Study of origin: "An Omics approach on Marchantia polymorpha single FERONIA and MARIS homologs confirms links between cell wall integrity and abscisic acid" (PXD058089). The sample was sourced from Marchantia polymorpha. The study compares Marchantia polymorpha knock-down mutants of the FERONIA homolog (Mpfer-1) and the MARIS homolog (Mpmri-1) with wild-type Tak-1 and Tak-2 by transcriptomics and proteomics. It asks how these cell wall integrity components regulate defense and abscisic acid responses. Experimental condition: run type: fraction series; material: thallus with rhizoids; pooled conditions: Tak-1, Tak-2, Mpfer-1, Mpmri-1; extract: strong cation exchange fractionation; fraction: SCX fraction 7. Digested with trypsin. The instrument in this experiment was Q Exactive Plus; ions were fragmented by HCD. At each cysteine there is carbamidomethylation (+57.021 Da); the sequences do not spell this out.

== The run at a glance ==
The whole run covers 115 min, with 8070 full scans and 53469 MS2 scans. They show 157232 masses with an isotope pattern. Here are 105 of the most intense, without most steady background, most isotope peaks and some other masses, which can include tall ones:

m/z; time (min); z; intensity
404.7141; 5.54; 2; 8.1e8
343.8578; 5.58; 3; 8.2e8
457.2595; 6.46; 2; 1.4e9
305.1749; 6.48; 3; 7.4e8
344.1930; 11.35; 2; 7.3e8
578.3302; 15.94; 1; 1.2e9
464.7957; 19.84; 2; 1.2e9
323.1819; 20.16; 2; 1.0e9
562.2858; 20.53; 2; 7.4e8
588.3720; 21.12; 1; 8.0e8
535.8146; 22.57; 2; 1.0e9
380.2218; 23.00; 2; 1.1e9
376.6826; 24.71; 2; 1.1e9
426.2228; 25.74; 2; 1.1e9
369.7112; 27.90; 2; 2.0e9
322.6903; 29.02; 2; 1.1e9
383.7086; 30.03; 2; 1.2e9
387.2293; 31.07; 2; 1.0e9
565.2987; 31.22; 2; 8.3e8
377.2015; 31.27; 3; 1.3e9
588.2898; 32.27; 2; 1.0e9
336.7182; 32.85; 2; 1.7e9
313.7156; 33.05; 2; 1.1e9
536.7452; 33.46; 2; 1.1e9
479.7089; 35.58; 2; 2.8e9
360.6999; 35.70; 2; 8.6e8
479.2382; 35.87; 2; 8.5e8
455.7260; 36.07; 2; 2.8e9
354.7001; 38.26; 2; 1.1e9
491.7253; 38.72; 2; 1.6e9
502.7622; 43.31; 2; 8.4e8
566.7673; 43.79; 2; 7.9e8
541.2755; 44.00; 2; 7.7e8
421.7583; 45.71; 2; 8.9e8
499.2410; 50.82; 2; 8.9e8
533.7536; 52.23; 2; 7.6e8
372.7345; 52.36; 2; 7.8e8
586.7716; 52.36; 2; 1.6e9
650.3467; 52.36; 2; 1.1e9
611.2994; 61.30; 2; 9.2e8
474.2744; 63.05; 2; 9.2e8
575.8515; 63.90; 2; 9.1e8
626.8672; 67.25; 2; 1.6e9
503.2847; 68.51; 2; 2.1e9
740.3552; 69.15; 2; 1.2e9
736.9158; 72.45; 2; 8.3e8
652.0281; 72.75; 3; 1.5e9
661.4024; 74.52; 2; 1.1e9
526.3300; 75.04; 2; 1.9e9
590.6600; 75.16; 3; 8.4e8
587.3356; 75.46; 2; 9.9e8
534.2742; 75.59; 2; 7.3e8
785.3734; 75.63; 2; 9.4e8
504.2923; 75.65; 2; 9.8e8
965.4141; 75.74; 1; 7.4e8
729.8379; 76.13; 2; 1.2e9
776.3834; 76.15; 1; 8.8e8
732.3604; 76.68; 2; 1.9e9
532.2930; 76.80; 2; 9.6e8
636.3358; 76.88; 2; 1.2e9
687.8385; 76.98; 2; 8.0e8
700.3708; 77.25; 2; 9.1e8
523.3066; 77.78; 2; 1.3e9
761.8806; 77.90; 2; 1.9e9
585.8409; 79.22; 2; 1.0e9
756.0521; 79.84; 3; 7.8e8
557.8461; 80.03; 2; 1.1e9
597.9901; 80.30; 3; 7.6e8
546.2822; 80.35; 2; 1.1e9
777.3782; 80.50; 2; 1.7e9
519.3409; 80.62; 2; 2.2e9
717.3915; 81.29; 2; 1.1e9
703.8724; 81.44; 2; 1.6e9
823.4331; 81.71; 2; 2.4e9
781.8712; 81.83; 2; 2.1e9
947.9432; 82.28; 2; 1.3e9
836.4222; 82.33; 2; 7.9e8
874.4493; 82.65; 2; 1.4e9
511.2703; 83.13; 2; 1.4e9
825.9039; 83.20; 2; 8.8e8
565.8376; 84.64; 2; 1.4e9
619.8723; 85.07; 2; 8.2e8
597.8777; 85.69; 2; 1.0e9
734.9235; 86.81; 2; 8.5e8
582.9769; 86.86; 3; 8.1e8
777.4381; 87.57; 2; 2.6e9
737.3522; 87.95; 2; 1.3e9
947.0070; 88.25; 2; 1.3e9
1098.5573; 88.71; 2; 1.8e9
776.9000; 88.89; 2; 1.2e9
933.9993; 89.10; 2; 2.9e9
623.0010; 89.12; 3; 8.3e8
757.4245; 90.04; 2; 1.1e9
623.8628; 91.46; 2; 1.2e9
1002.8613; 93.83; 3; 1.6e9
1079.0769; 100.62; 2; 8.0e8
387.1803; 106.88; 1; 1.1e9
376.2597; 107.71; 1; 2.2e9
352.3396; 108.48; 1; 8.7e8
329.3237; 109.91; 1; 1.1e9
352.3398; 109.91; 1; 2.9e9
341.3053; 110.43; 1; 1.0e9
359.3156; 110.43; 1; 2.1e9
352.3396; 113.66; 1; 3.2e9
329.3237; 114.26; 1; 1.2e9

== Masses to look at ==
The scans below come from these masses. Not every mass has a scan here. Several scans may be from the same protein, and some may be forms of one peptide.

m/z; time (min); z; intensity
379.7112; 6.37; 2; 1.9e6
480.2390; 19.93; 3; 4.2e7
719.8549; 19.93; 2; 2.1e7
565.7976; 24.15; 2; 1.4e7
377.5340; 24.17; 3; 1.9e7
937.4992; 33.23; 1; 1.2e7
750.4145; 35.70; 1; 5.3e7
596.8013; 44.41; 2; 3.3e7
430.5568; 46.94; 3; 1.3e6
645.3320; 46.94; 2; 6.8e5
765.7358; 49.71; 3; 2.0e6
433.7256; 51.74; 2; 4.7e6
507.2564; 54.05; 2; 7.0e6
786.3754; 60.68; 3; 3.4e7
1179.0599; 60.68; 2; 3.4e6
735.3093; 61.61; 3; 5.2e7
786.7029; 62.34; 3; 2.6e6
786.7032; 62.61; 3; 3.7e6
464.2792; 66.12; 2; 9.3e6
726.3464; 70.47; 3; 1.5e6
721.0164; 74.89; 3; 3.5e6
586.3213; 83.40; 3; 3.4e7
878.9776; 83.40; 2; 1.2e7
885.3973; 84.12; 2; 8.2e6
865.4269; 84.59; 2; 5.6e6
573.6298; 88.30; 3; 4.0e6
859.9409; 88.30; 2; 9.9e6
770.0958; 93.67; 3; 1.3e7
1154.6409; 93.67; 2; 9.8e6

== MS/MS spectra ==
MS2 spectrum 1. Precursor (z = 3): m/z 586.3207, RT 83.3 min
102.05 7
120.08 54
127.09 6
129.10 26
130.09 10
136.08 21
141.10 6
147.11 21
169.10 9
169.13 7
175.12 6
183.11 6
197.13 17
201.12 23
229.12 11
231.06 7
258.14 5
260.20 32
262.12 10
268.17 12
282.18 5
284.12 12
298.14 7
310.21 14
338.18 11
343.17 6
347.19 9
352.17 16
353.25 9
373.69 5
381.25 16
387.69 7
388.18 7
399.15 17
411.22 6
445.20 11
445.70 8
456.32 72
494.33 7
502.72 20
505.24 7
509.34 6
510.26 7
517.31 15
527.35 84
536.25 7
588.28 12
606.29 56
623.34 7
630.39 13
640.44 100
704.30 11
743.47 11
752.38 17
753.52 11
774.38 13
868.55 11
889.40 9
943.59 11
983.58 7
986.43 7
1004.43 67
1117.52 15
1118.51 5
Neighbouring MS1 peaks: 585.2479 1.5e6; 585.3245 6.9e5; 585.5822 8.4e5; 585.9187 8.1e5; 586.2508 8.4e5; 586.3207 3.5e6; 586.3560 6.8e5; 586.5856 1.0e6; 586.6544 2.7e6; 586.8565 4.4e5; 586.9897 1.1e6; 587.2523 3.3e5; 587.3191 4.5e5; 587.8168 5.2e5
Assigned peaks: 120.08 (Imm-F); 129.10 (y1-H2O); 130.09 (y1-NH3); 141.10 (internal-PA-CO); 147.11 (y1); 169.10 (internal-PA); 169.13 (internal-PV-CO); 197.13 (internal-PV); 201.12 (internal-DL-CO); 229.12 (internal-DL); 231.06 (internal-DD); 260.20 (y2); 262.12 (b3); 268.17 (internal-APV); 282.18 (internal-LAP); 284.12 (internal-PAD); 310.21 (internal-PVL); 343.17 (b7-H2O^2); 352.17 (b7^2); 381.25 (internal-LAPV); 387.69 (b8^2); 399.15 (internal-PADD); 445.20 (b9^2); 456.32 (y4); 502.72 (b10^2); 505.24 (b5); 527.35 (y5); 588.28 (b6-H2O); 606.29 (b6); 640.44 (y6); 753.52 (y7); 774.38 (b8); 868.55 (y8); 889.40 (b9); 983.58 (y9); 986.43 (b10-H2O); 1004.43 (b10); 1117.52 (b11)
Peptide: GGFKDTPADDLLAPVLK (0.99)

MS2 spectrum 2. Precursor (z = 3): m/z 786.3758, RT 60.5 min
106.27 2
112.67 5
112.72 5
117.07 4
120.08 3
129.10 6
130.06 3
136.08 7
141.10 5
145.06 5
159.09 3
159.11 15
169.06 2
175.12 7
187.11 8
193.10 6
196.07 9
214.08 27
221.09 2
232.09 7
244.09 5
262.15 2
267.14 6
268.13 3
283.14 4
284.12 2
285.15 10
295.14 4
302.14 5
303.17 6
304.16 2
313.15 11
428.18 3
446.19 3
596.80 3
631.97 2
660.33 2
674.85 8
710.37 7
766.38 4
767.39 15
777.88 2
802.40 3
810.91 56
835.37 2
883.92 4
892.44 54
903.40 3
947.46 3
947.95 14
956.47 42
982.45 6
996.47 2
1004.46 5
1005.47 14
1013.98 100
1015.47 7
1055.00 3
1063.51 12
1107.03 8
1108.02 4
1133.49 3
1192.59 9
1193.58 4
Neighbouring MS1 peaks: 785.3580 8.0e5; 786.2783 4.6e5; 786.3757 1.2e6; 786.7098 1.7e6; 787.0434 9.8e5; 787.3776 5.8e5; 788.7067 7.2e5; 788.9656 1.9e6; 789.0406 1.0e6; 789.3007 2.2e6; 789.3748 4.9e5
Assigned peaks: 117.07 (a2); 136.08 (Imm-Y); 145.06 (b2); 159.11 (internal-SV-CO); 175.12 (y1); 187.11 (internal-SV); 214.08 (b3-H2O); 232.09 (b3); 244.09 (internal-DQ); 262.15 (y2); 284.12 (internal-SVD-H2O); 302.14 (internal-SVD); 313.15 (b4-H2O); 428.18 (b5-H2O); 446.19 (b5); 596.80 (y10^2); 674.85 (y11^2); 710.37 (y12^2); 766.38 (y6); 767.39 (y13^2); 802.40 (y14-NH3^2); 810.91 (y14^2); 883.92 (y15-NH3^2); 892.44 (y15^2); 947.46 (y16-H2O^2); 947.95 (y16-NH3^2); 956.47 (y16^2); 982.45 (y8); 1005.47 (y17-NH3^2); 1013.98 (y17^2); 1055.00 (y18-NH3^2); 1063.51 (y18^2); 1107.03 (y19^2); 1192.59 (y10)
Peptide: GSSVDQYSNARPISENNYLSR (0.99)

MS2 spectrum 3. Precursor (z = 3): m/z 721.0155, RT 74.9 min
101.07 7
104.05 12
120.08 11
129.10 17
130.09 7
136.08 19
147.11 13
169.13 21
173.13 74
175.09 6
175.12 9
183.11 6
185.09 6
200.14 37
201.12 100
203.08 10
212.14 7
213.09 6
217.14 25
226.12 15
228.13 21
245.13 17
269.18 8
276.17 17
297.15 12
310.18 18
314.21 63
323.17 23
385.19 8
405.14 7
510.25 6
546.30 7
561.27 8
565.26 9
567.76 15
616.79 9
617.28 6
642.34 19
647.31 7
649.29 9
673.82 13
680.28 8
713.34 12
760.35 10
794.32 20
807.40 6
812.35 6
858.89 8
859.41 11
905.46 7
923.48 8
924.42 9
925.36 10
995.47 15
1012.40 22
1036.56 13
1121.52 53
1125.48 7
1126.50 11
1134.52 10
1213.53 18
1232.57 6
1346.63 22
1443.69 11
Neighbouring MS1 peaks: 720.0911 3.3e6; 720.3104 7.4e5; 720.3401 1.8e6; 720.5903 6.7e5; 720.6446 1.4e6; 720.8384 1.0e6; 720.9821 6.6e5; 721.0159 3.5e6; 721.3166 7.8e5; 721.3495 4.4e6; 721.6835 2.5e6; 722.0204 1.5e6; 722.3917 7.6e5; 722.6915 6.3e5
Assigned peaks: 101.07 (Imm-Q); 104.05 (Imm-M); 120.08 (Imm-F); 129.10 (y1-H2O); 130.09 (y1-NH3); 136.08 (Imm-Y); 147.11 (y1); 173.13 (a2); 175.09 (internal-MA-CO); 183.11 (b2-H2O); 185.09 (internal-DP-CO); 201.12 (b2); 203.08 (internal-MA); 213.09 (internal-DP); 217.14 (internal-LM-CO); 226.12 (internal-PQ); 245.13 (internal-LM); 310.18 (y2); 314.21 (b3); 323.17 (internal-PPQ); 405.14 (internal-MASD); 510.25 (y4); 561.27 (y9^2); 616.79 (y10-NH3^2); 647.31 (y5); 673.82 (y11^2); 713.34 (y12-H2O^2); 858.89 (y15^2); 924.42 (y16^2); 1121.52 (y9); 1346.63 (y11); 1443.69 (y12)
Peptide: SLLMASDPPQPTFEHAEYK (0.99)
Likely also present: NLSMGMNLTNMSK (2+, m/z 720.84): 228.13 (b2); 807.40 (y7); 995.47 (y9); 1126.50 (y10); 1213.53 (y11)

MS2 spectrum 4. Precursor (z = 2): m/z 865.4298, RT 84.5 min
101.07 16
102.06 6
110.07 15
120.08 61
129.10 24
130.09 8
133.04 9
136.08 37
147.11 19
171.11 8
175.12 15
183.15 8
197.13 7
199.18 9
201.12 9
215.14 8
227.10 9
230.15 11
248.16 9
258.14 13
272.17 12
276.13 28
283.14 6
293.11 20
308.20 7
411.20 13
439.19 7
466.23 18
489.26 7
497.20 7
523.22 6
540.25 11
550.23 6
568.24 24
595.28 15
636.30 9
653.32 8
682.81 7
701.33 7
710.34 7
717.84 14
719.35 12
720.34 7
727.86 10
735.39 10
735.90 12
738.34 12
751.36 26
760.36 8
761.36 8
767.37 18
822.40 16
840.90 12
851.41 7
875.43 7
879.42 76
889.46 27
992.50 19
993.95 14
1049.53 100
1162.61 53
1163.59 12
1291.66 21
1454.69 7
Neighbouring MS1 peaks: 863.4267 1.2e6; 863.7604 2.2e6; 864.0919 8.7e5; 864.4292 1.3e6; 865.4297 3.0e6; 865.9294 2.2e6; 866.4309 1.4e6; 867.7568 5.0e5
Assigned peaks: 101.07 (a2); 102.06 (Imm-E); 120.08 (Imm-F); 129.10 (y1-H2O); 130.09 (y1-NH3); 136.08 (Imm-Y); 147.11 (y1); 171.11 (internal-IG); 230.15 (y2-H2O); 248.16 (y2); 276.13 (b3); 293.11 (internal-YE); 411.20 (a4); 439.19 (b4); 466.23 (y4); 497.20 (internal-GFYE); 550.23 (b5-H2O); 568.24 (b5); 595.28 (y5); 710.34 (a7); 719.35 (y14-NH3^2); 727.86 (y14^2); 738.34 (b7); 751.36 (y7); 822.40 (y8); 879.42 (y9); 992.50 (y10); 1049.53 (y11); 1162.61 (y12); 1291.66 (y13)
Peptide: AGFYEIGIGAGVESMTK (0.99)

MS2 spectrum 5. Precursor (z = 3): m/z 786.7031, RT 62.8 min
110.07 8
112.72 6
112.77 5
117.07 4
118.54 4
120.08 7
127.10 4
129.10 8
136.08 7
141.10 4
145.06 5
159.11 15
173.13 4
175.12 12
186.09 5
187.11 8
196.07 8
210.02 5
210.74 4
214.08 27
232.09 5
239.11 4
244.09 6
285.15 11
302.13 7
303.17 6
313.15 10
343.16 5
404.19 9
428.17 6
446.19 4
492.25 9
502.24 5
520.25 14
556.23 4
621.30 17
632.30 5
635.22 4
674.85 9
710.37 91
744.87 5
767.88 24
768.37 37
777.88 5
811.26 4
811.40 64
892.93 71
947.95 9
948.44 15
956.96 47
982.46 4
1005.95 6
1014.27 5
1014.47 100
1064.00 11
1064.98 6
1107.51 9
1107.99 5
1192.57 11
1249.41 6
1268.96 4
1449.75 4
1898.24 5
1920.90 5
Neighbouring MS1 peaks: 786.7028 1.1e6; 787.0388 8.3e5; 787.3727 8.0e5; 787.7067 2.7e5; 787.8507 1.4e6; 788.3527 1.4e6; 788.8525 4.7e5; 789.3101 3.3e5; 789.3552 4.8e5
Against scan 2, this peptide measures about 0.98 Da heavier. Shared peaks include that scan's b2, b3, b5, y1, y8, y11^2 and y12^2. Shifted by that mass, divided by the ion's charge: that scan's y13^2 to 767.88, y14^2 to 811.40, y15^2 to 892.93, y16^2 to 956.96, y17^2 to 1014.47.
Assigned peaks: 117.07 (a2); 136.08 (Imm-Y); 145.06 (b2); 159.11 (internal-SV-CO); 175.12 (y1); 187.11 (internal-SV); 214.08 (b3-H2O); 232.09 (b3); 244.09 (internal-DQ); 302.13 (internal-SVD); 313.15 (b4-H2O); 343.16 (internal-VDQ); 428.17 (b5-H2O); 446.19 (b5); 556.23 (b6-H2O); 674.85 (y11^2); 710.37 (y12^2); 767.88 (y13^2); 811.40 (y14^2); 892.93 (y15^2); 947.95 (y16-H2O^2); 948.44 (y16-NH3^2); 956.96 (y16^2); 982.46 (y8); 1005.95 (y17-NH3^2); 1014.47 (y17^2); 1064.00 (y18^2); 1107.51 (y19^2)
Peptide: GSSVDQYSN(deam)ARPISENNYLSR (0.99)

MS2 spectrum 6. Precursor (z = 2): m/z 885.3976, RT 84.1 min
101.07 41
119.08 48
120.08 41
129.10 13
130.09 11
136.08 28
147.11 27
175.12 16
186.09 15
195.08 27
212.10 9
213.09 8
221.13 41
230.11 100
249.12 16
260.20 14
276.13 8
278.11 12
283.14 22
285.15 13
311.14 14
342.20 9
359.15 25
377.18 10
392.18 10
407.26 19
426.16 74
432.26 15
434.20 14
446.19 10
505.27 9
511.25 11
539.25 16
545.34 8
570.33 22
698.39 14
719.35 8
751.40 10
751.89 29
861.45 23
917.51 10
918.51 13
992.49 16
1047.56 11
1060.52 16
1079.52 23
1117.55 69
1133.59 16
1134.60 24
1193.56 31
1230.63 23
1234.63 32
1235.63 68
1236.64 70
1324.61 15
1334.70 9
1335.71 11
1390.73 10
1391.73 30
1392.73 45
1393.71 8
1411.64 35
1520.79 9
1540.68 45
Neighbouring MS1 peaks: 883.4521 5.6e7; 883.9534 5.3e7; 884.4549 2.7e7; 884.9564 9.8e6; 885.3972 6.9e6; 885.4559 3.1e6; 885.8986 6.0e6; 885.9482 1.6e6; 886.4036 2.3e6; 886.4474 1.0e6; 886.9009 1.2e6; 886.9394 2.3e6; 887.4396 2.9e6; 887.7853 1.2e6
Assigned peaks: 101.07 (Imm-Q); 120.08 (Imm-F); 129.10 (y1-H2O); 130.09 (y1-NH3); 136.08 (Imm-Y); 147.11 (y1); 212.10 (b2-H2O); 213.09 (b2-NH3); 230.11 (b2); 260.20 (y2); 359.15 (b3); 407.26 (y3); 446.19 (b4); 570.33 (y4); 698.39 (y5); 861.45 (y6); 992.49 (y7); 1079.52 (y8); 1193.56 (y9); 1324.61 (y10); 1411.64 (y11); 1540.68 (y12)
Peptide: TQESMNSMYQYFIK (0.99)
Likely also present: FYDLLGGGNLNSEIEK (2+, m/z 884.94): 311.14 (b2); 426.16 (b3); 539.25 (b4); 719.35 (y6); 1060.52 (y10); 1117.55 (y11); 1230.63 (y12)

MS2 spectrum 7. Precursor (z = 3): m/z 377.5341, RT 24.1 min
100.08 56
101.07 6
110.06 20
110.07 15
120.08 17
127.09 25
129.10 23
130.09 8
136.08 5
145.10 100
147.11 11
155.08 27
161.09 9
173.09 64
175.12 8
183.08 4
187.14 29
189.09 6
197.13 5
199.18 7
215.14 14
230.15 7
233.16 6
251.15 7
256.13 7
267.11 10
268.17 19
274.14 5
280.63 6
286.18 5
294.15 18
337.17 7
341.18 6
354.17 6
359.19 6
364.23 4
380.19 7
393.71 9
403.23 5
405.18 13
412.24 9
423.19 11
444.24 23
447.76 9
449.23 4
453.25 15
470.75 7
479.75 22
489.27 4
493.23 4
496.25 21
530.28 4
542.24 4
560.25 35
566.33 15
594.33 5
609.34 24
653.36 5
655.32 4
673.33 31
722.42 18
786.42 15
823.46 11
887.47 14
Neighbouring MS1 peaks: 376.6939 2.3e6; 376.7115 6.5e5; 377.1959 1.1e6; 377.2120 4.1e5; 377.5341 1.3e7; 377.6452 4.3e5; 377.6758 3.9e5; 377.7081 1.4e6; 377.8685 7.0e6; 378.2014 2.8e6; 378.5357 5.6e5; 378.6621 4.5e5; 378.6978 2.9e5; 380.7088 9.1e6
Assigned peaks: 110.07 (Imm-H); 129.10 (y1-H2O); 130.09 (y1-NH3); 145.10 (a2); 147.11 (y1); 155.08 (b2-H2O); 173.09 (b2); 187.14 (internal-TL-CO); 197.13 (internal-TL-H2O); 215.14 (internal-TL); 230.15 (y2-CH4SO); 251.15 (internal-LH); 256.13 (internal-TAT-H2O); 267.11 (internal-HE); 268.17 (internal-ATL-H2O); 274.14 (internal-TAT); 280.63 (y4^2); 286.18 (internal-ATL); 294.15 (y2); 337.17 (y5^2); 359.19 (y3-CH4SO); 364.23 (internal-LLH); 380.19 (internal-LHE); 393.71 (y6^2); 405.18 (y3-H2O); 412.24 (y7-CH4SO^2); 423.19 (y3); 444.24 (y7^2); 447.76 (y8-CH4SO^2); 470.75 (y8-H2O^2); 479.75 (y8^2); 496.25 (y4-CH4SO); 530.28 (y9^2); 542.24 (y4-H2O); 560.25 (y4); 609.34 (y5-CH4SO); 655.32 (y5-H2O); 673.33 (y5); 722.42 (y6-CH4SO); 786.42 (y6); 823.46 (y7-CH4SO); 887.47 (y7)
Peptide: ATATLLHEM(ox)K (0.99)

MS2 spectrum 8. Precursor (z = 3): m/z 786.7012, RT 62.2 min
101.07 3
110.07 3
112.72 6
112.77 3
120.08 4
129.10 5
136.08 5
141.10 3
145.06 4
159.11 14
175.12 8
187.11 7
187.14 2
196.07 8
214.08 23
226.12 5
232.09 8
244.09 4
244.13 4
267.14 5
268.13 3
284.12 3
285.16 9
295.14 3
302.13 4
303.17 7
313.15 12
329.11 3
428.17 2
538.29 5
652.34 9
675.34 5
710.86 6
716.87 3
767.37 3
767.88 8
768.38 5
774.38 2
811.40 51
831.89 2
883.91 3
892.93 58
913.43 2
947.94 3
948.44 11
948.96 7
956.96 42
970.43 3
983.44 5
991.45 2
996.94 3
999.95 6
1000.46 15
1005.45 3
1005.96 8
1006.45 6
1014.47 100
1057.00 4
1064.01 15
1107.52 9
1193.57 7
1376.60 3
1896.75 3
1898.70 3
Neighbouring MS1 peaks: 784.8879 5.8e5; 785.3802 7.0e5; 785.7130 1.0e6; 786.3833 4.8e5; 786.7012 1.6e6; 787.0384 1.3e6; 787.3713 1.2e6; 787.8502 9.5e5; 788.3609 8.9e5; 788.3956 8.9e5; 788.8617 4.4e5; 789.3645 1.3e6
Same precursor as scan 5. A modification may sit on another residue here, which would move the fragments between the two sites. The peaks in common include that scan's y1, y13^2, y14^2, y15^2, y16^2, y17^2, y18^2 and y19^2.
Assigned peaks: 101.07 (Imm-Q); 136.08 (Imm-Y); 145.06 (b2); 159.11 (internal-SV-CO); 175.12 (y1); 187.11 (internal-SV); 214.08 (b3-H2O); 232.09 (b3); 244.09 (internal-DQ); 284.12 (internal-SVD-H2O); 302.13 (internal-SVD); 313.15 (b4-H2O); 428.17 (b5-H2O); 538.29 (y4); 652.34 (y5); 675.34 (y11^2); 710.86 (y12^2); 767.37 (y6); 767.88 (y13^2); 811.40 (y14^2); 883.91 (y15-H2O^2); 892.93 (y15^2); 948.44 (y16-NH3^2); 956.96 (y16^2); 983.44 (y8); 1005.96 (y17-NH3^2); 1014.47 (y17^2); 1064.01 (y18^2); 1107.52 (y19^2); 1193.57 (y10)
Peptide: GSSVDQYSNARPISEN(deam)NYLSR (0.95)

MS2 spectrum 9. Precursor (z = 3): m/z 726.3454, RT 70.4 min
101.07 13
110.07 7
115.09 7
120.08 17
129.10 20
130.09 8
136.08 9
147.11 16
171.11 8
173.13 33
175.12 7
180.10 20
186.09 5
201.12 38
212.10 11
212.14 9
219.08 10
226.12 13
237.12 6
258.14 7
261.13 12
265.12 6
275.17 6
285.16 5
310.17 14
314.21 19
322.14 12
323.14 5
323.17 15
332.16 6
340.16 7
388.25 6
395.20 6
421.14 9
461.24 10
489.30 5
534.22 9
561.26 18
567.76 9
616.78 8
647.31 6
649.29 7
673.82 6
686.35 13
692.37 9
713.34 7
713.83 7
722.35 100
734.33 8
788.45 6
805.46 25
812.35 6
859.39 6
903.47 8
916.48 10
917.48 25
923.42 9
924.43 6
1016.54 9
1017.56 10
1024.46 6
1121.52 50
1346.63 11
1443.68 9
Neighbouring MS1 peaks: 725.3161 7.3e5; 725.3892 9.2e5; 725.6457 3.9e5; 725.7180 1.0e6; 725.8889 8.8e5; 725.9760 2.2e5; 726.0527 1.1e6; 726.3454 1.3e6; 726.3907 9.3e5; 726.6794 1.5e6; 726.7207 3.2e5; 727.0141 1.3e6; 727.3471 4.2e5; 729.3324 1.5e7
Compared with scan 3, the neutral mass is about 15.99 Da heavier. Recurring here: that scan's y1, y2, y5, y9, y9^2, y11, y11^2 and y12.
Assigned peaks: 101.07 (Imm-Q); 110.07 (Imm-H); 120.08 (Imm-F); 129.10 (y1-H2O); 130.09 (y1-NH3); 136.08 (Imm-Y); 147.11 (y1); 173.13 (a2); 201.12 (b2); 219.08 (internal-M(ox)A); 226.12 (internal-PQ); 261.13 (internal-LM(ox)); 310.17 (y2); 314.21 (b3); 323.17 (internal-PPQ); 332.16 (internal-LM(ox)A); 421.14 (internal-M(ox)ASD); 461.24 (b4); 561.26 (y9^2); 616.78 (y10-NH3^2); 647.31 (y5); 673.82 (y11^2); 713.34 (y12-H2O^2); 713.83 (y12-NH3^2); 722.35 (y12^2); 734.33 (b7); 923.42 (y7); 1024.46 (y8); 1121.52 (y9); 1346.63 (y11); 1443.68 (y12)
Peptide: SLLM(ox)ASDPPQPTFEHAEYK (0.99)

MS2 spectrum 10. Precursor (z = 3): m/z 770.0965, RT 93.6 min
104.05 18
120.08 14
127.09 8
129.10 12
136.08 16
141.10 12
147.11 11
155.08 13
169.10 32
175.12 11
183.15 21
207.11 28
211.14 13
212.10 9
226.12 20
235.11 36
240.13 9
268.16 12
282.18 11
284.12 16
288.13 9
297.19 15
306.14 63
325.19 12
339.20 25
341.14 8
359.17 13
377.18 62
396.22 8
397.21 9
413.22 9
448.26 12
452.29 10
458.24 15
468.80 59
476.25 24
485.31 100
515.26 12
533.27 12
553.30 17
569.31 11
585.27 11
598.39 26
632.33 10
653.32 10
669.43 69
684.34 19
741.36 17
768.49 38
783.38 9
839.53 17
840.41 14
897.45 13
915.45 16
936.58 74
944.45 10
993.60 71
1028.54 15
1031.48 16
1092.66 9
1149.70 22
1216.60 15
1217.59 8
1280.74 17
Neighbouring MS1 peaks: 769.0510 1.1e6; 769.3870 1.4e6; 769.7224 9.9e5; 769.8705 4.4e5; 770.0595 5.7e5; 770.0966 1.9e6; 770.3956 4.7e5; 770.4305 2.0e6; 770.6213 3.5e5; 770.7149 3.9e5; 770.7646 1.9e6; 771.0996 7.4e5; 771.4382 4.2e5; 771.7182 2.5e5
Assigned peaks: 104.05 (Imm-M); 120.08 (Imm-F); 127.09 (internal-GP-CO); 129.10 (y1-H2O); 141.10 (internal-PA-CO); 147.11 (y1); 155.08 (internal-GP); 169.10 (internal-PA); 183.15 (internal-IP-CO); 207.11 (a2); 211.14 (internal-IP); 226.12 (internal-GPA); 235.11 (b2); 240.13 (internal-PAA); 268.16 (internal-PAV); 282.18 (internal-PAI); 284.12 (internal-DPA); 288.13 (b3-H2O); 306.14 (b3); 325.19 (internal-VGPA); 339.20 (internal-PAVA); 359.17 (b4-H2O); 377.18 (b4); 413.22 (internal-PAIM); 448.26 (a5); 458.24 (b5-H2O); 468.80 (y10^2); 476.25 (b5); 485.31 (y5); 515.26 (b6-H2O); 533.27 (b6); 569.31 (internal-PAIMGV); 598.39 (y6); 632.33 (b7); 669.43 (y7); 768.49 (y8); 839.53 (y9); 897.45 (b10-H2O); 915.45 (b10); 936.58 (y10); 993.60 (y11); 1028.54 (b11); 1092.66 (y12); 1149.70 (y13); 1216.60 (b13); 1280.74 (y14)
Peptide: SFAAVGVDPAIMGVGPAVAIPAAVK (0.99)

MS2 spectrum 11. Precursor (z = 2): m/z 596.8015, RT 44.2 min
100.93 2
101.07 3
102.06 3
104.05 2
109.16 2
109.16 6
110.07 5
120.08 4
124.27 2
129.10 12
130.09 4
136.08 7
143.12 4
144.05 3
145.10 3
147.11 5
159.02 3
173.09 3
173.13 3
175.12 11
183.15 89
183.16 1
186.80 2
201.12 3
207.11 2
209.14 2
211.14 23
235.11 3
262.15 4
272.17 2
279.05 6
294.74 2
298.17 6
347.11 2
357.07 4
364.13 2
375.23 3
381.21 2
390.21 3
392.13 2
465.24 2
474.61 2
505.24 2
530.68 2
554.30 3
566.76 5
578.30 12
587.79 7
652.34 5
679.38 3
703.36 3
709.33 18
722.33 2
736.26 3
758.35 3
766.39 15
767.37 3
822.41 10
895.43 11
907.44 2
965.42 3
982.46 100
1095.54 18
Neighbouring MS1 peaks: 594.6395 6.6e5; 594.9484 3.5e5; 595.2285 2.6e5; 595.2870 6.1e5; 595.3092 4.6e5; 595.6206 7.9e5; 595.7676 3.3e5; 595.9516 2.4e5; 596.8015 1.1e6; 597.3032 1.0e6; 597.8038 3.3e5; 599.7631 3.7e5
Relative to scan 2, the neutral mass is about 1164.52 Da lighter. Recurring here: that scan's y1, y2, y6 and y8.
Assigned peaks: 102.06 (Imm-E); 136.08 (Imm-Y); 173.13 (internal-IS-CO); 175.12 (y1); 183.15 (a2); 201.12 (internal-IS); 211.14 (b2); 262.15 (y2); 298.17 (b3); 375.23 (y3); 505.24 (internal-NNYL); 587.79 (prec-H2O^2); 652.34 (y5); 766.39 (y6); 895.43 (y7); 982.46 (y8); 1095.54 (y9)
Peptide: PISENNYLSR (0.99)

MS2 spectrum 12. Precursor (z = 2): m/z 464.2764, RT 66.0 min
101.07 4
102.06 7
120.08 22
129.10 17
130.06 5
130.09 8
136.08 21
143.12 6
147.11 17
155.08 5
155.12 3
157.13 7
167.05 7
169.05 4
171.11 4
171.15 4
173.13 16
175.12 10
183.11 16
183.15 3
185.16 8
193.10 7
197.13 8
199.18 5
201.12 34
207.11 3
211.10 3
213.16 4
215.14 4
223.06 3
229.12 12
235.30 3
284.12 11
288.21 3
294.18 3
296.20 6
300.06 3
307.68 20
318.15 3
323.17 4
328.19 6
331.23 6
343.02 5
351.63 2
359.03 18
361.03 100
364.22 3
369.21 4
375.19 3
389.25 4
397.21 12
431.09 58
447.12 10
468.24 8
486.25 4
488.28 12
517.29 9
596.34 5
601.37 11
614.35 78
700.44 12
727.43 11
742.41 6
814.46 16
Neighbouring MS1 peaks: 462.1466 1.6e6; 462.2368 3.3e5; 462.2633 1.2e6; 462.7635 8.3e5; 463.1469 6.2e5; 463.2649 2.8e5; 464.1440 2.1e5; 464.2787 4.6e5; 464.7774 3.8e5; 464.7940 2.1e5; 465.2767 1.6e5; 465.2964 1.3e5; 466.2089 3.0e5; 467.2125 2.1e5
Assigned peaks: 102.06 (Imm-E); 129.10 (y1-H2O); 130.09 (y1-NH3); 147.11 (y1); 173.13 (a2); 183.11 (b2-H2O); 201.12 (b2); 284.12 (internal-PGE); 296.20 (b3-H2O); 307.68 (y6^2); 331.23 (y3); 364.22 (y7^2); 397.21 (internal-LPGE); 468.24 (internal-PGELA); 517.29 (y5); 596.34 (y6-H2O); 614.35 (y6); 727.43 (y7); 814.46 (y8)
Peptide: LSLPGELAK (0.90)

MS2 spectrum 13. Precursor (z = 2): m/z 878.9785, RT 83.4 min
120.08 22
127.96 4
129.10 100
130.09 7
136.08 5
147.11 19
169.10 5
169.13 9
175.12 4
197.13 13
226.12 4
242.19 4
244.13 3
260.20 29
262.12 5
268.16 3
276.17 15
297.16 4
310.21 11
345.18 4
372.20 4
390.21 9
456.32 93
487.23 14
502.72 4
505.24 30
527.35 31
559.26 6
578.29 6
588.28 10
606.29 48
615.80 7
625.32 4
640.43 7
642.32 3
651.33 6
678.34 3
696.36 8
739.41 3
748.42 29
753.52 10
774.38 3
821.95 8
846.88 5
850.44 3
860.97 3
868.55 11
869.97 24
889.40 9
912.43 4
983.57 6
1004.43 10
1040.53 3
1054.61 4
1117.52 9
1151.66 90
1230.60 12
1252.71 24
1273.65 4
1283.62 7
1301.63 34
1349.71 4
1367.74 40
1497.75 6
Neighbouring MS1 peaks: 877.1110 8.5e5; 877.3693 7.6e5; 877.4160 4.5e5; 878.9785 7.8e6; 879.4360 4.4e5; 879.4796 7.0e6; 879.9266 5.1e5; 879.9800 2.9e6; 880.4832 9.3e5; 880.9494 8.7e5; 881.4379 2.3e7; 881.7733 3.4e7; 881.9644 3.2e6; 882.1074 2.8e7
The same neutral mass as scan 1, at another charge and at about the same time. Shared peaks include that scan's y1, y2, y4, y5, y6, y7, y8 and y9.
Assigned peaks: 120.08 (Imm-F); 129.10 (y1-H2O); 130.09 (y1-NH3); 147.11 (y1); 169.10 (internal-PA); 169.13 (internal-PV-CO); 197.13 (internal-PV); 242.19 (y2-H2O); 244.13 (internal-KD); 260.20 (y2); 262.12 (b3); 268.16 (internal-APV); 276.17 (internal-FK); 310.21 (internal-PVL); 345.18 (internal-KDT); 372.20 (b4-H2O); 390.21 (b4); 456.32 (y4); 487.23 (b5-H2O); 502.72 (b10^2); 505.24 (b5); 527.35 (y5); 559.26 (b11^2); 578.29 (a6); 588.28 (b6-H2O); 606.29 (b6); 615.80 (b12^2); 625.32 (internal-PADDLL); 640.43 (y6); 642.32 (b13-H2O^2); 651.33 (b13^2); 739.41 (y14-H2O^2); 748.42 (y14^2); 753.52 (y7); 774.38 (b8); 821.95 (y15^2); 868.55 (y8); 869.97 (prec-H2O^2); 889.40 (b9); 983.57 (y9); 1004.43 (b10); 1054.61 (y10); 1117.52 (b11); 1151.66 (y11); 1230.60 (b12); 1252.71 (y12); 1283.62 (b13-H2O); 1301.63 (b13); 1367.74 (y13); 1497.75 (b15)
Peptide: GGFKDTPADDLLAPVLK (0.99)

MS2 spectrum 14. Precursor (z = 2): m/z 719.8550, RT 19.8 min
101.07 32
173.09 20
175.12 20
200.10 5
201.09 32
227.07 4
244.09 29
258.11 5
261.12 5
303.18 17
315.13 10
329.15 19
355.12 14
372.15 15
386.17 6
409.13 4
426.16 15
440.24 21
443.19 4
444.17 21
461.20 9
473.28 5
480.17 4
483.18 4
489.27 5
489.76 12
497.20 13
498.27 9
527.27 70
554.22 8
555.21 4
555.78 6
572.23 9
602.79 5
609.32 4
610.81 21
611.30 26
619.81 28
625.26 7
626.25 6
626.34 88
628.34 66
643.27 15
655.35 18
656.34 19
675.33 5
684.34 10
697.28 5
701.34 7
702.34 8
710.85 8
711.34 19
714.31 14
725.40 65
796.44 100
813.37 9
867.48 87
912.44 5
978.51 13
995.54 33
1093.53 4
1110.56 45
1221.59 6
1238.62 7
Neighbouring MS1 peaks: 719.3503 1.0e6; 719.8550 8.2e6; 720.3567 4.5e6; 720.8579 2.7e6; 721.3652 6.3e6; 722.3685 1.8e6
Assigned peaks: 101.07 (Imm-Q); 173.09 (a2); 175.12 (y1); 200.10 (internal-QA); 201.09 (b2); 244.09 (internal-QD); 258.11 (internal-EQ); 303.18 (y2); 315.13 (internal-DQA); 329.15 (b3); 372.15 (internal-QDQ); 386.17 (internal-DQAA); 426.16 (b4-H2O); 440.24 (y3); 443.19 (internal-QDQA); 444.17 (b4); 489.27 (y9-H2O^2); 489.76 (y9-NH3^2); 498.27 (y9^2); 527.27 (y4); 554.22 (b5-H2O); 555.21 (b5-NH3); 555.78 (y10^2); 572.23 (b5); 609.32 (y5-NH3); 610.81 (y11-H2O^2); 611.30 (y11-NH3^2); 619.81 (y11^2); 625.26 (b6-H2O); 626.25 (b6-NH3); 626.34 (y5); 643.27 (b6); 675.33 (y12-H2O^2); 684.34 (y12^2); 697.28 (b7-NH3); 710.85 (prec-H2O^2); 711.34 (prec-NH3^2); 714.31 (b7); 725.40 (y6); 796.44 (y7); 813.37 (b8); 867.48 (y8); 912.44 (b9); 978.51 (y9-NH3); 995.54 (y9); 1093.53 (y10-NH3); 1110.56 (y10); 1221.59 (y11-NH3); 1238.62 (y11)
Peptide: AEQDQAAVVSHQR (0.99)

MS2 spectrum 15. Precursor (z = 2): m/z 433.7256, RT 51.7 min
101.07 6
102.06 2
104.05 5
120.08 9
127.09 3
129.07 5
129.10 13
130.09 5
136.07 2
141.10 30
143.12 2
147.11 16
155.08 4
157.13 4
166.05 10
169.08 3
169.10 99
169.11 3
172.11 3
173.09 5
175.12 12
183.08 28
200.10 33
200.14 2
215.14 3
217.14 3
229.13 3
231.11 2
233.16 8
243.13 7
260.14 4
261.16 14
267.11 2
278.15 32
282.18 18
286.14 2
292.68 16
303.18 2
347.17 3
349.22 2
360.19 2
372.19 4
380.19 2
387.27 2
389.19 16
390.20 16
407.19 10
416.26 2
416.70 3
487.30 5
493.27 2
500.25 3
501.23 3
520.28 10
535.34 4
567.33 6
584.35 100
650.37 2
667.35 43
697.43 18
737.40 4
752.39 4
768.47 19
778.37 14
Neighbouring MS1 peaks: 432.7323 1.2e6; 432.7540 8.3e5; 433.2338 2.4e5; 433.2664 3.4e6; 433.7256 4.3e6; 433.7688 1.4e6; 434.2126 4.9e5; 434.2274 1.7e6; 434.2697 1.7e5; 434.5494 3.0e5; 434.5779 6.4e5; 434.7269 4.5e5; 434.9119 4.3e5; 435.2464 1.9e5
Assigned peaks: 101.07 (Imm-Q); 102.06 (Imm-E); 104.05 (Imm-M); 120.08 (Imm-F); 129.10 (y1-H2O); 130.09 (y1-NH3); 147.11 (y1); 172.11 (a2); 183.08 (b2-NH3); 200.10 (b2); 260.14 (y2-H2O); 278.15 (y2); 347.17 (b3); 372.19 (internal-FLE-H2O); 389.19 (y3-H2O); 390.20 (internal-FLE); 407.19 (y3); 520.28 (y4); 667.35 (y5); 778.37 (y6-NH3)
Peptide: AQFLEMK (0.99)

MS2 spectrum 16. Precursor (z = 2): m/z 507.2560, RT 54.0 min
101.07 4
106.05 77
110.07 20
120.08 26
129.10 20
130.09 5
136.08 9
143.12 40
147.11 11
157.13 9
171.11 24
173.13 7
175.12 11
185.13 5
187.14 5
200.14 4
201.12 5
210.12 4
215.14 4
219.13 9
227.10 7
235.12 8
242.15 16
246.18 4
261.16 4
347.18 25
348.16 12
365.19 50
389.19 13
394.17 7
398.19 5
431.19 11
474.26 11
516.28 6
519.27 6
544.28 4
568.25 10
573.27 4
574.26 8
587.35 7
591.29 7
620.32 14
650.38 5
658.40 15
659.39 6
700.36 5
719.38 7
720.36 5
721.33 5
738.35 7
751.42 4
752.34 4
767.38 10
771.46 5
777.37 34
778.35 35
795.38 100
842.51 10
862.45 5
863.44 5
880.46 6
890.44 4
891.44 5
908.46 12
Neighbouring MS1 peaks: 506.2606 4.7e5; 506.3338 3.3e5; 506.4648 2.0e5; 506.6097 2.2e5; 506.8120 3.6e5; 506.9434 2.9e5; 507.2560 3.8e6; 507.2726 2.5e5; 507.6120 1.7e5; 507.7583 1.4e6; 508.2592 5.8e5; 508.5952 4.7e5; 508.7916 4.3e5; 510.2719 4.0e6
Assigned peaks: 101.07 (a1); 106.05 (y1); 110.07 (Imm-H); 120.08 (Imm-F); 143.12 (internal-GI-CO); 171.11 (internal-GI); 200.14 (a2); 201.12 (y2-H2O); 210.12 (b2-H2O); 219.13 (y2); 227.10 (internal-PE); 235.12 (internal-HP); 347.18 (b3-H2O); 348.16 (b3-NH3); 365.19 (b3); 389.19 (b7-H2O^2); 398.19 (b7^2); 431.19 (internal-PEFG); 544.28 (internal-PEFGI); 573.27 (b5-H2O); 574.26 (b5-NH3); 591.29 (b5); 721.33 (b6-NH3); 738.35 (b6); 767.38 (a7); 777.37 (b7-H2O); 778.35 (b7-NH3); 795.38 (b7); 880.46 (a8); 890.44 (b8-H2O); 891.44 (b8-NH3); 908.46 (b8)
Peptide: QVHPEFGIS (0.99)

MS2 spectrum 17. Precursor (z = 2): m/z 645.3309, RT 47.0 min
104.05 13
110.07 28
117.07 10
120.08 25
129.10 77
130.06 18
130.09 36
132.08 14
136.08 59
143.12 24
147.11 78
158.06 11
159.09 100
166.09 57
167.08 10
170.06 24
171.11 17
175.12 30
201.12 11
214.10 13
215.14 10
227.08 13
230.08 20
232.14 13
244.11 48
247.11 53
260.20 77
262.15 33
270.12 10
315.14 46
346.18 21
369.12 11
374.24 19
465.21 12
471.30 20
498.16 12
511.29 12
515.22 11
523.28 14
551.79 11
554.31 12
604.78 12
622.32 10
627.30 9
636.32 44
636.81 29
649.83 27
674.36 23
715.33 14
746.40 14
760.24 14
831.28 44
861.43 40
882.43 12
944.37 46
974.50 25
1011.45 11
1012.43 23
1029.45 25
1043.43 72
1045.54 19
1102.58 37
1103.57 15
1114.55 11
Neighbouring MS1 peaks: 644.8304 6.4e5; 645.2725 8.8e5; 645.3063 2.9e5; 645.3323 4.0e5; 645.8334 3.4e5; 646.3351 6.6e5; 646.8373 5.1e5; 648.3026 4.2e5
Assigned peaks: 129.10 (y1-H2O); 130.09 (y1-NH3); 147.11 (y1); 159.09 (Imm-W); 244.11 (b2); 260.20 (y2); 315.14 (b3); 523.28 (y9^2); 551.79 (y10^2); 636.32 (prec-NH3^2); 746.40 (y6); 861.43 (y7); 974.50 (y8); 1011.45 (b9-H2O); 1012.43 (b9-NH3); 1029.45 (b9); 1045.54 (y9); 1102.58 (y10)
Peptide: WGALDENKDLK isolated at M+1 (0.99)

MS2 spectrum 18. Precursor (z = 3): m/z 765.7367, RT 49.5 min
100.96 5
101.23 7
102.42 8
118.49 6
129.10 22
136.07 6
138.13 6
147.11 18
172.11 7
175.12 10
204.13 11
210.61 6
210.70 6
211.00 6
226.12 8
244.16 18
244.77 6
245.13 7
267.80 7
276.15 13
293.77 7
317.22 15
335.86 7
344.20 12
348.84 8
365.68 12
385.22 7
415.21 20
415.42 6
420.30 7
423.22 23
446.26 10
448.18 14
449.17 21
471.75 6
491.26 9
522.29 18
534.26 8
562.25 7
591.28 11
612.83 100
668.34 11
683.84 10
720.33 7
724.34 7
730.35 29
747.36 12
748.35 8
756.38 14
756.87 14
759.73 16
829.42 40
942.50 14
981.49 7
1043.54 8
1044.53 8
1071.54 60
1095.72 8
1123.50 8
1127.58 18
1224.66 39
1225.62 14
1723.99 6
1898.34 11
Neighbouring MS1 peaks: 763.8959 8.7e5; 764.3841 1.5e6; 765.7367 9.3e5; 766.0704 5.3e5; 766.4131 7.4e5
Assigned peaks: 129.10 (y1-H2O); 147.11 (y1); 244.16 (y2); 365.68 (b7^2); 385.22 (b3); 415.21 (b8^2); 471.75 (b9^2); 612.83 (y11^2); 668.34 (y12-H2O^2); 730.35 (b7); 756.38 (y7-H2O); 759.73 (prec-H2O^3); 829.42 (b8); 942.50 (b9); 1043.54 (a10); 1071.54 (b10); 1224.66 (y11)
Peptide: RLDSSGNVIEPPKQDTINSPK (0.90)

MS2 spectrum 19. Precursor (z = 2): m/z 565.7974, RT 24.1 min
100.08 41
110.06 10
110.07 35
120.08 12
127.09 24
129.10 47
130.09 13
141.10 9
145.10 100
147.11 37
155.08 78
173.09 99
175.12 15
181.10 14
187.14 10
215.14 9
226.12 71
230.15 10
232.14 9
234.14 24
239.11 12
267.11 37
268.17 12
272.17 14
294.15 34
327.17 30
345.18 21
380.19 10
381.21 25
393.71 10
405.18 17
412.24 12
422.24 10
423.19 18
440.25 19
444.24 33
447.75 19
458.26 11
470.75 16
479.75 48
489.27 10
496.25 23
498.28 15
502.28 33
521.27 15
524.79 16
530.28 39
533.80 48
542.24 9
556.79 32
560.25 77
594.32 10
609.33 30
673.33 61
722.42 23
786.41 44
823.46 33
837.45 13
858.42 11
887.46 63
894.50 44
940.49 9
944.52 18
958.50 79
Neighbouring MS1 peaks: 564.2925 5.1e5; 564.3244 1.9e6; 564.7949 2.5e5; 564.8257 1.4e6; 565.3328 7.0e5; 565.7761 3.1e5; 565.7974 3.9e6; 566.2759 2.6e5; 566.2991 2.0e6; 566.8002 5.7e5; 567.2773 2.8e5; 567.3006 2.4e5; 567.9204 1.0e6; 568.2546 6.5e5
The same neutral mass as scan 7, in a different charge state and at about the same time. Shared peaks include scan 7's y4, y5, y6, y6^2, y7, y7^2, y8^2 and y9^2.
Assigned peaks: 110.07 (Imm-H); 129.10 (y1-H2O); 130.09 (y1-NH3); 145.10 (a2); 147.11 (y1); 155.08 (b2-H2O); 173.09 (b2); 187.14 (internal-TL-CO); 215.14 (internal-TL); 226.12 (b3-H2O); 230.15 (y2-CH4SO); 239.11 (internal-HE-CO); 267.11 (internal-HE); 294.15 (y2); 327.17 (b4-H2O); 345.18 (b4); 380.19 (internal-LHE); 393.71 (y6^2); 405.18 (y3-H2O); 423.19 (y3); 440.25 (b5-H2O); 444.24 (y7^2); 447.75 (y8-CH4SO^2); 458.26 (b5); 470.75 (y8-H2O^2); 479.75 (y8^2); 496.25 (y4-CH4SO); 498.28 (y9-CH4SO^2); 521.27 (y9-H2O^2); 530.28 (y9^2); 533.80 (prec-CH4SO^2); 542.24 (y4-H2O); 556.79 (prec-H2O^2); 560.25 (y4); 609.33 (y5-CH4SO); 673.33 (y5); 722.42 (y6-CH4SO); 786.41 (y6); 823.46 (y7-CH4SO); 837.45 (b8); 887.46 (y7); 894.50 (y8-CH4SO); 940.49 (y8-H2O); 958.50 (y8)
Peptide: ATATLLHEM(ox)K (0.99)

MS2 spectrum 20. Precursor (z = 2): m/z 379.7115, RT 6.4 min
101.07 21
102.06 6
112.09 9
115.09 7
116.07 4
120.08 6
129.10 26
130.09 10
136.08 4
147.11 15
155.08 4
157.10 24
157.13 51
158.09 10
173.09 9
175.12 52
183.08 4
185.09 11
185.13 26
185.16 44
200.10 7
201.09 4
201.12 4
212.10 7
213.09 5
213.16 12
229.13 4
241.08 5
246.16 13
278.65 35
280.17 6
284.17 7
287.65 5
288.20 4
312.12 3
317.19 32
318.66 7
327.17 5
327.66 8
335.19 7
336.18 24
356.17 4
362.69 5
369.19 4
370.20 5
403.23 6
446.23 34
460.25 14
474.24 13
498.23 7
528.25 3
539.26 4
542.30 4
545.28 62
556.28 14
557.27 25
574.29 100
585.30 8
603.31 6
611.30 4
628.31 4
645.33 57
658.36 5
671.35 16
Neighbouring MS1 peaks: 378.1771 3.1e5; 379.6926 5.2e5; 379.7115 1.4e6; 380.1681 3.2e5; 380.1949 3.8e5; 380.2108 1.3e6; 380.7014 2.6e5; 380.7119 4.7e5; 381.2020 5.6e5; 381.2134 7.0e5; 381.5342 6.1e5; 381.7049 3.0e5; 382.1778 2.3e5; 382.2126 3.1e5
Assigned peaks: 101.07 (Imm-Q); 102.06 (Imm-E); 112.09 (Imm-R-NH3); 157.13 (a2); 158.09 (y1-NH3); 173.09 (internal-EA-CO); 175.12 (y1); 183.08 (internal-EA-H2O); 185.13 (b2); 200.10 (internal-AQ); 201.09 (internal-EA); 229.13 (y2-NH3); 246.16 (y2); 278.65 (y5-H2O^2); 287.65 (y5^2); 317.19 (y3); 446.23 (y4); 556.28 (y5-H2O); 557.27 (y5-NH3); 574.29 (y5); 628.31 (y6-NH3); 645.33 (y6)
Peptide: LAQEAAR (0.99)

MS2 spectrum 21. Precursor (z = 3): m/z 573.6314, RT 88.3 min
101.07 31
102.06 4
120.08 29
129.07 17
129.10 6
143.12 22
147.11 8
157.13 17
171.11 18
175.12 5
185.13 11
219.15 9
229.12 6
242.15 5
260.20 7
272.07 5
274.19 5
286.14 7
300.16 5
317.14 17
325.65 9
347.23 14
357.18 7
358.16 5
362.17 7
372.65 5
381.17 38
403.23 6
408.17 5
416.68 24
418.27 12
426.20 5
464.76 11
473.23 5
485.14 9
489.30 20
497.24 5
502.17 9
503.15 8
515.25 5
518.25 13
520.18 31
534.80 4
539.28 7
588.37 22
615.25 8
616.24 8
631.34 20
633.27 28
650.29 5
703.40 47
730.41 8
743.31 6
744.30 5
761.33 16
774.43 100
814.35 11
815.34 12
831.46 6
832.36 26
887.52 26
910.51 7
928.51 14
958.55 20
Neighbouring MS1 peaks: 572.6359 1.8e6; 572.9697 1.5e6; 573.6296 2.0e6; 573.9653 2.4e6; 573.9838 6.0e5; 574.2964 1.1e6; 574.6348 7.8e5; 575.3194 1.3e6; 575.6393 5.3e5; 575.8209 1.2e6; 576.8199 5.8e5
Assigned peaks: 101.07 (a1); 129.10 (y1-H2O); 143.12 (internal-GL-CO); 147.11 (y1); 157.13 (internal-AI-CO); 171.11 (internal-GL); 185.13 (internal-AI); 242.15 (internal-LQ); 260.20 (y2); 272.07 (b2-NH3); 286.14 (internal-ADV); 300.16 (internal-IAD); 347.23 (y3); 357.18 (internal-ADVA); 418.27 (y4); 489.30 (y5); 502.17 (b5-H2O); 503.15 (b5-NH3); 520.18 (b5); 534.80 (y11-H2O^2); 588.37 (y6); 615.25 (b6-H2O); 616.24 (b6-NH3); 633.27 (b6); 703.40 (y7); 743.31 (b7-H2O); 744.30 (b7-NH3); 761.33 (b7); 774.43 (y8); 814.35 (b8-H2O); 815.34 (b8-NH3); 832.36 (b8); 887.52 (y9); 958.55 (y10)
Peptide: QCSSGLQAIADVAASIK (0.99)

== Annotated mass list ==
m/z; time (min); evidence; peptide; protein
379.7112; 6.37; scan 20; LAQEAAR; a variant or close relative of Core Histone H2A/H2B/H3 domain-containing protein (A0A176WFL0)
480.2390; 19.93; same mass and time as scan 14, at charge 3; AEQDQAAVVSHQR; acetyl-CoA C-acyltransferase (A0A176WKD8)
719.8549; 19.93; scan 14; AEQDQAAVVSHQR; acetyl-CoA C-acyltransferase (A0A176WKD8)
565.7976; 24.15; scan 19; ATATLLHEM(ox)K; acetyl-CoA C-acyltransferase (A0A176WKD8)
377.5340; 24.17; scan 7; ATATLLHEM(ox)K; acetyl-CoA C-acyltransferase (A0A176WKD8)
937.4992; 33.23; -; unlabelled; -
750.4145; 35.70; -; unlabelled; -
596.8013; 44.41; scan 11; PISENNYLSR; acetyl-CoA C-acyltransferase (A0A176WKD8)
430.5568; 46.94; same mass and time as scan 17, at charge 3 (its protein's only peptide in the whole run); WGALDENKDLK isolated at M+1; Smr domain-containing protein (A0AAF6BYE4) (rests on one peptide)
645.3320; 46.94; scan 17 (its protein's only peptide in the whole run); WGALDENKDLK isolated at M+1; Smr domain-containing protein (A0AAF6BYE4) (rests on one peptide)
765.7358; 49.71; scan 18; RLDSSGNVIEPPKQDTINSPK; Endoplasmic reticulum vesicle transporter C-terminal domain-containing protein (A0A176WFT5)
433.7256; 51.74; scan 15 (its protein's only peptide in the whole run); AQFLEMK; Smr domain-containing protein (A0AAF6BYE4) (rests on one peptide)
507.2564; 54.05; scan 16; QVHPEFGIS; Core Histone H2A/H2B/H3 domain-containing protein (A0A176WFL0)
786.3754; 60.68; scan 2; GSSVDQYSNARPISENNYLSR; acetyl-CoA C-acyltransferase (A0A176WKD8)
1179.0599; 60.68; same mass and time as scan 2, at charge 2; GSSVDQYSNARPISENNYLSR; acetyl-CoA C-acyltransferase (A0A176WKD8)
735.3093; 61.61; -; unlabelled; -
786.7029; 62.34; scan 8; GSSVDQYSNARPISEN(deam)NYLSR; acetyl-CoA C-acyltransferase (A0A176WKD8)
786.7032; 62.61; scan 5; GSSVDQYSN(deam)ARPISENNYLSR; acetyl-CoA C-acyltransferase (A0A176WKD8)
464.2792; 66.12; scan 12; LSLPGELAK; a variant or close relative of Core Histone H2A/H2B/H3 domain-containing protein (A0A176WFL0)
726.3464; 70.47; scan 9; SLLM(ox)ASDPPQPTFEHAEYK; Uncharacterized protein (A0A176WIY0)
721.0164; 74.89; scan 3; SLLMASDPPQPTFEHAEYK; Uncharacterized protein (A0A176WIY0)
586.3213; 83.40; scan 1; GGFKDTPADDLLAPVLK; acetyl-CoA C-acyltransferase (A0A176WKD8)
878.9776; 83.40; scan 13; GGFKDTPADDLLAPVLK; acetyl-CoA C-acyltransferase (A0A176WKD8)
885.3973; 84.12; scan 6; TQESMNSMYQYFIK; Endoplasmic reticulum vesicle transporter C-terminal domain-containing protein (A0A176WFT5)
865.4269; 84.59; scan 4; AGFYEIGIGAGVESMTK; acetyl-CoA C-acyltransferase (A0A176WKD8)
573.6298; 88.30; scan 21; QCSSGLQAIADVAASIK; acetyl-CoA C-acyltransferase (A0A176WKD8)
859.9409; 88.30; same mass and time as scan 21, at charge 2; QCSSGLQAIADVAASIK; acetyl-CoA C-acyltransferase (A0A176WKD8)
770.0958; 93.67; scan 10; SFAAVGVDPAIMGVGPAVAIPAAVK; acetyl-CoA C-acyltransferase (A0A176WKD8)
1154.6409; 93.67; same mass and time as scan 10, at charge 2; SFAAVGVDPAIMGVGPAVAIPAAVK; acetyl-CoA C-acyltransferase (A0A176WKD8)

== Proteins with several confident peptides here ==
- Scans 1, 2, 4, 5, 7, 8, 10, 11, 13, 14, 19 and 21: 8 peptides of acetyl-CoA C-acyltransferase (AXG93_4085s1170, A0A176WKD8). These scans cover residues 132-148, 201-234, 276-288, 386-410, 466-475 and 503-523 of its 526 residues.
- Scans 6 and 18: 2 peptides of Endoplasmic reticulum vesicle transporter C-terminal domain-containing protein (AXG93_2018s1530, A0A176WFT5). These scans cover residues 107-127 and 272-285 of its 386 residues.
- Scans 12, 16 and 20: 3 peptides of Core Histone H2A/H2B/H3 domain-containing protein (AXG93_725s1120, A0A176WFL0) or of its close relatives.
- Scans 15 and 17: 2 peptides of Smr domain-containing protein (Mp_7g11380, A0AAF6BYE4). These scans cover residues 675-681 and 846-856 of its 929 residues.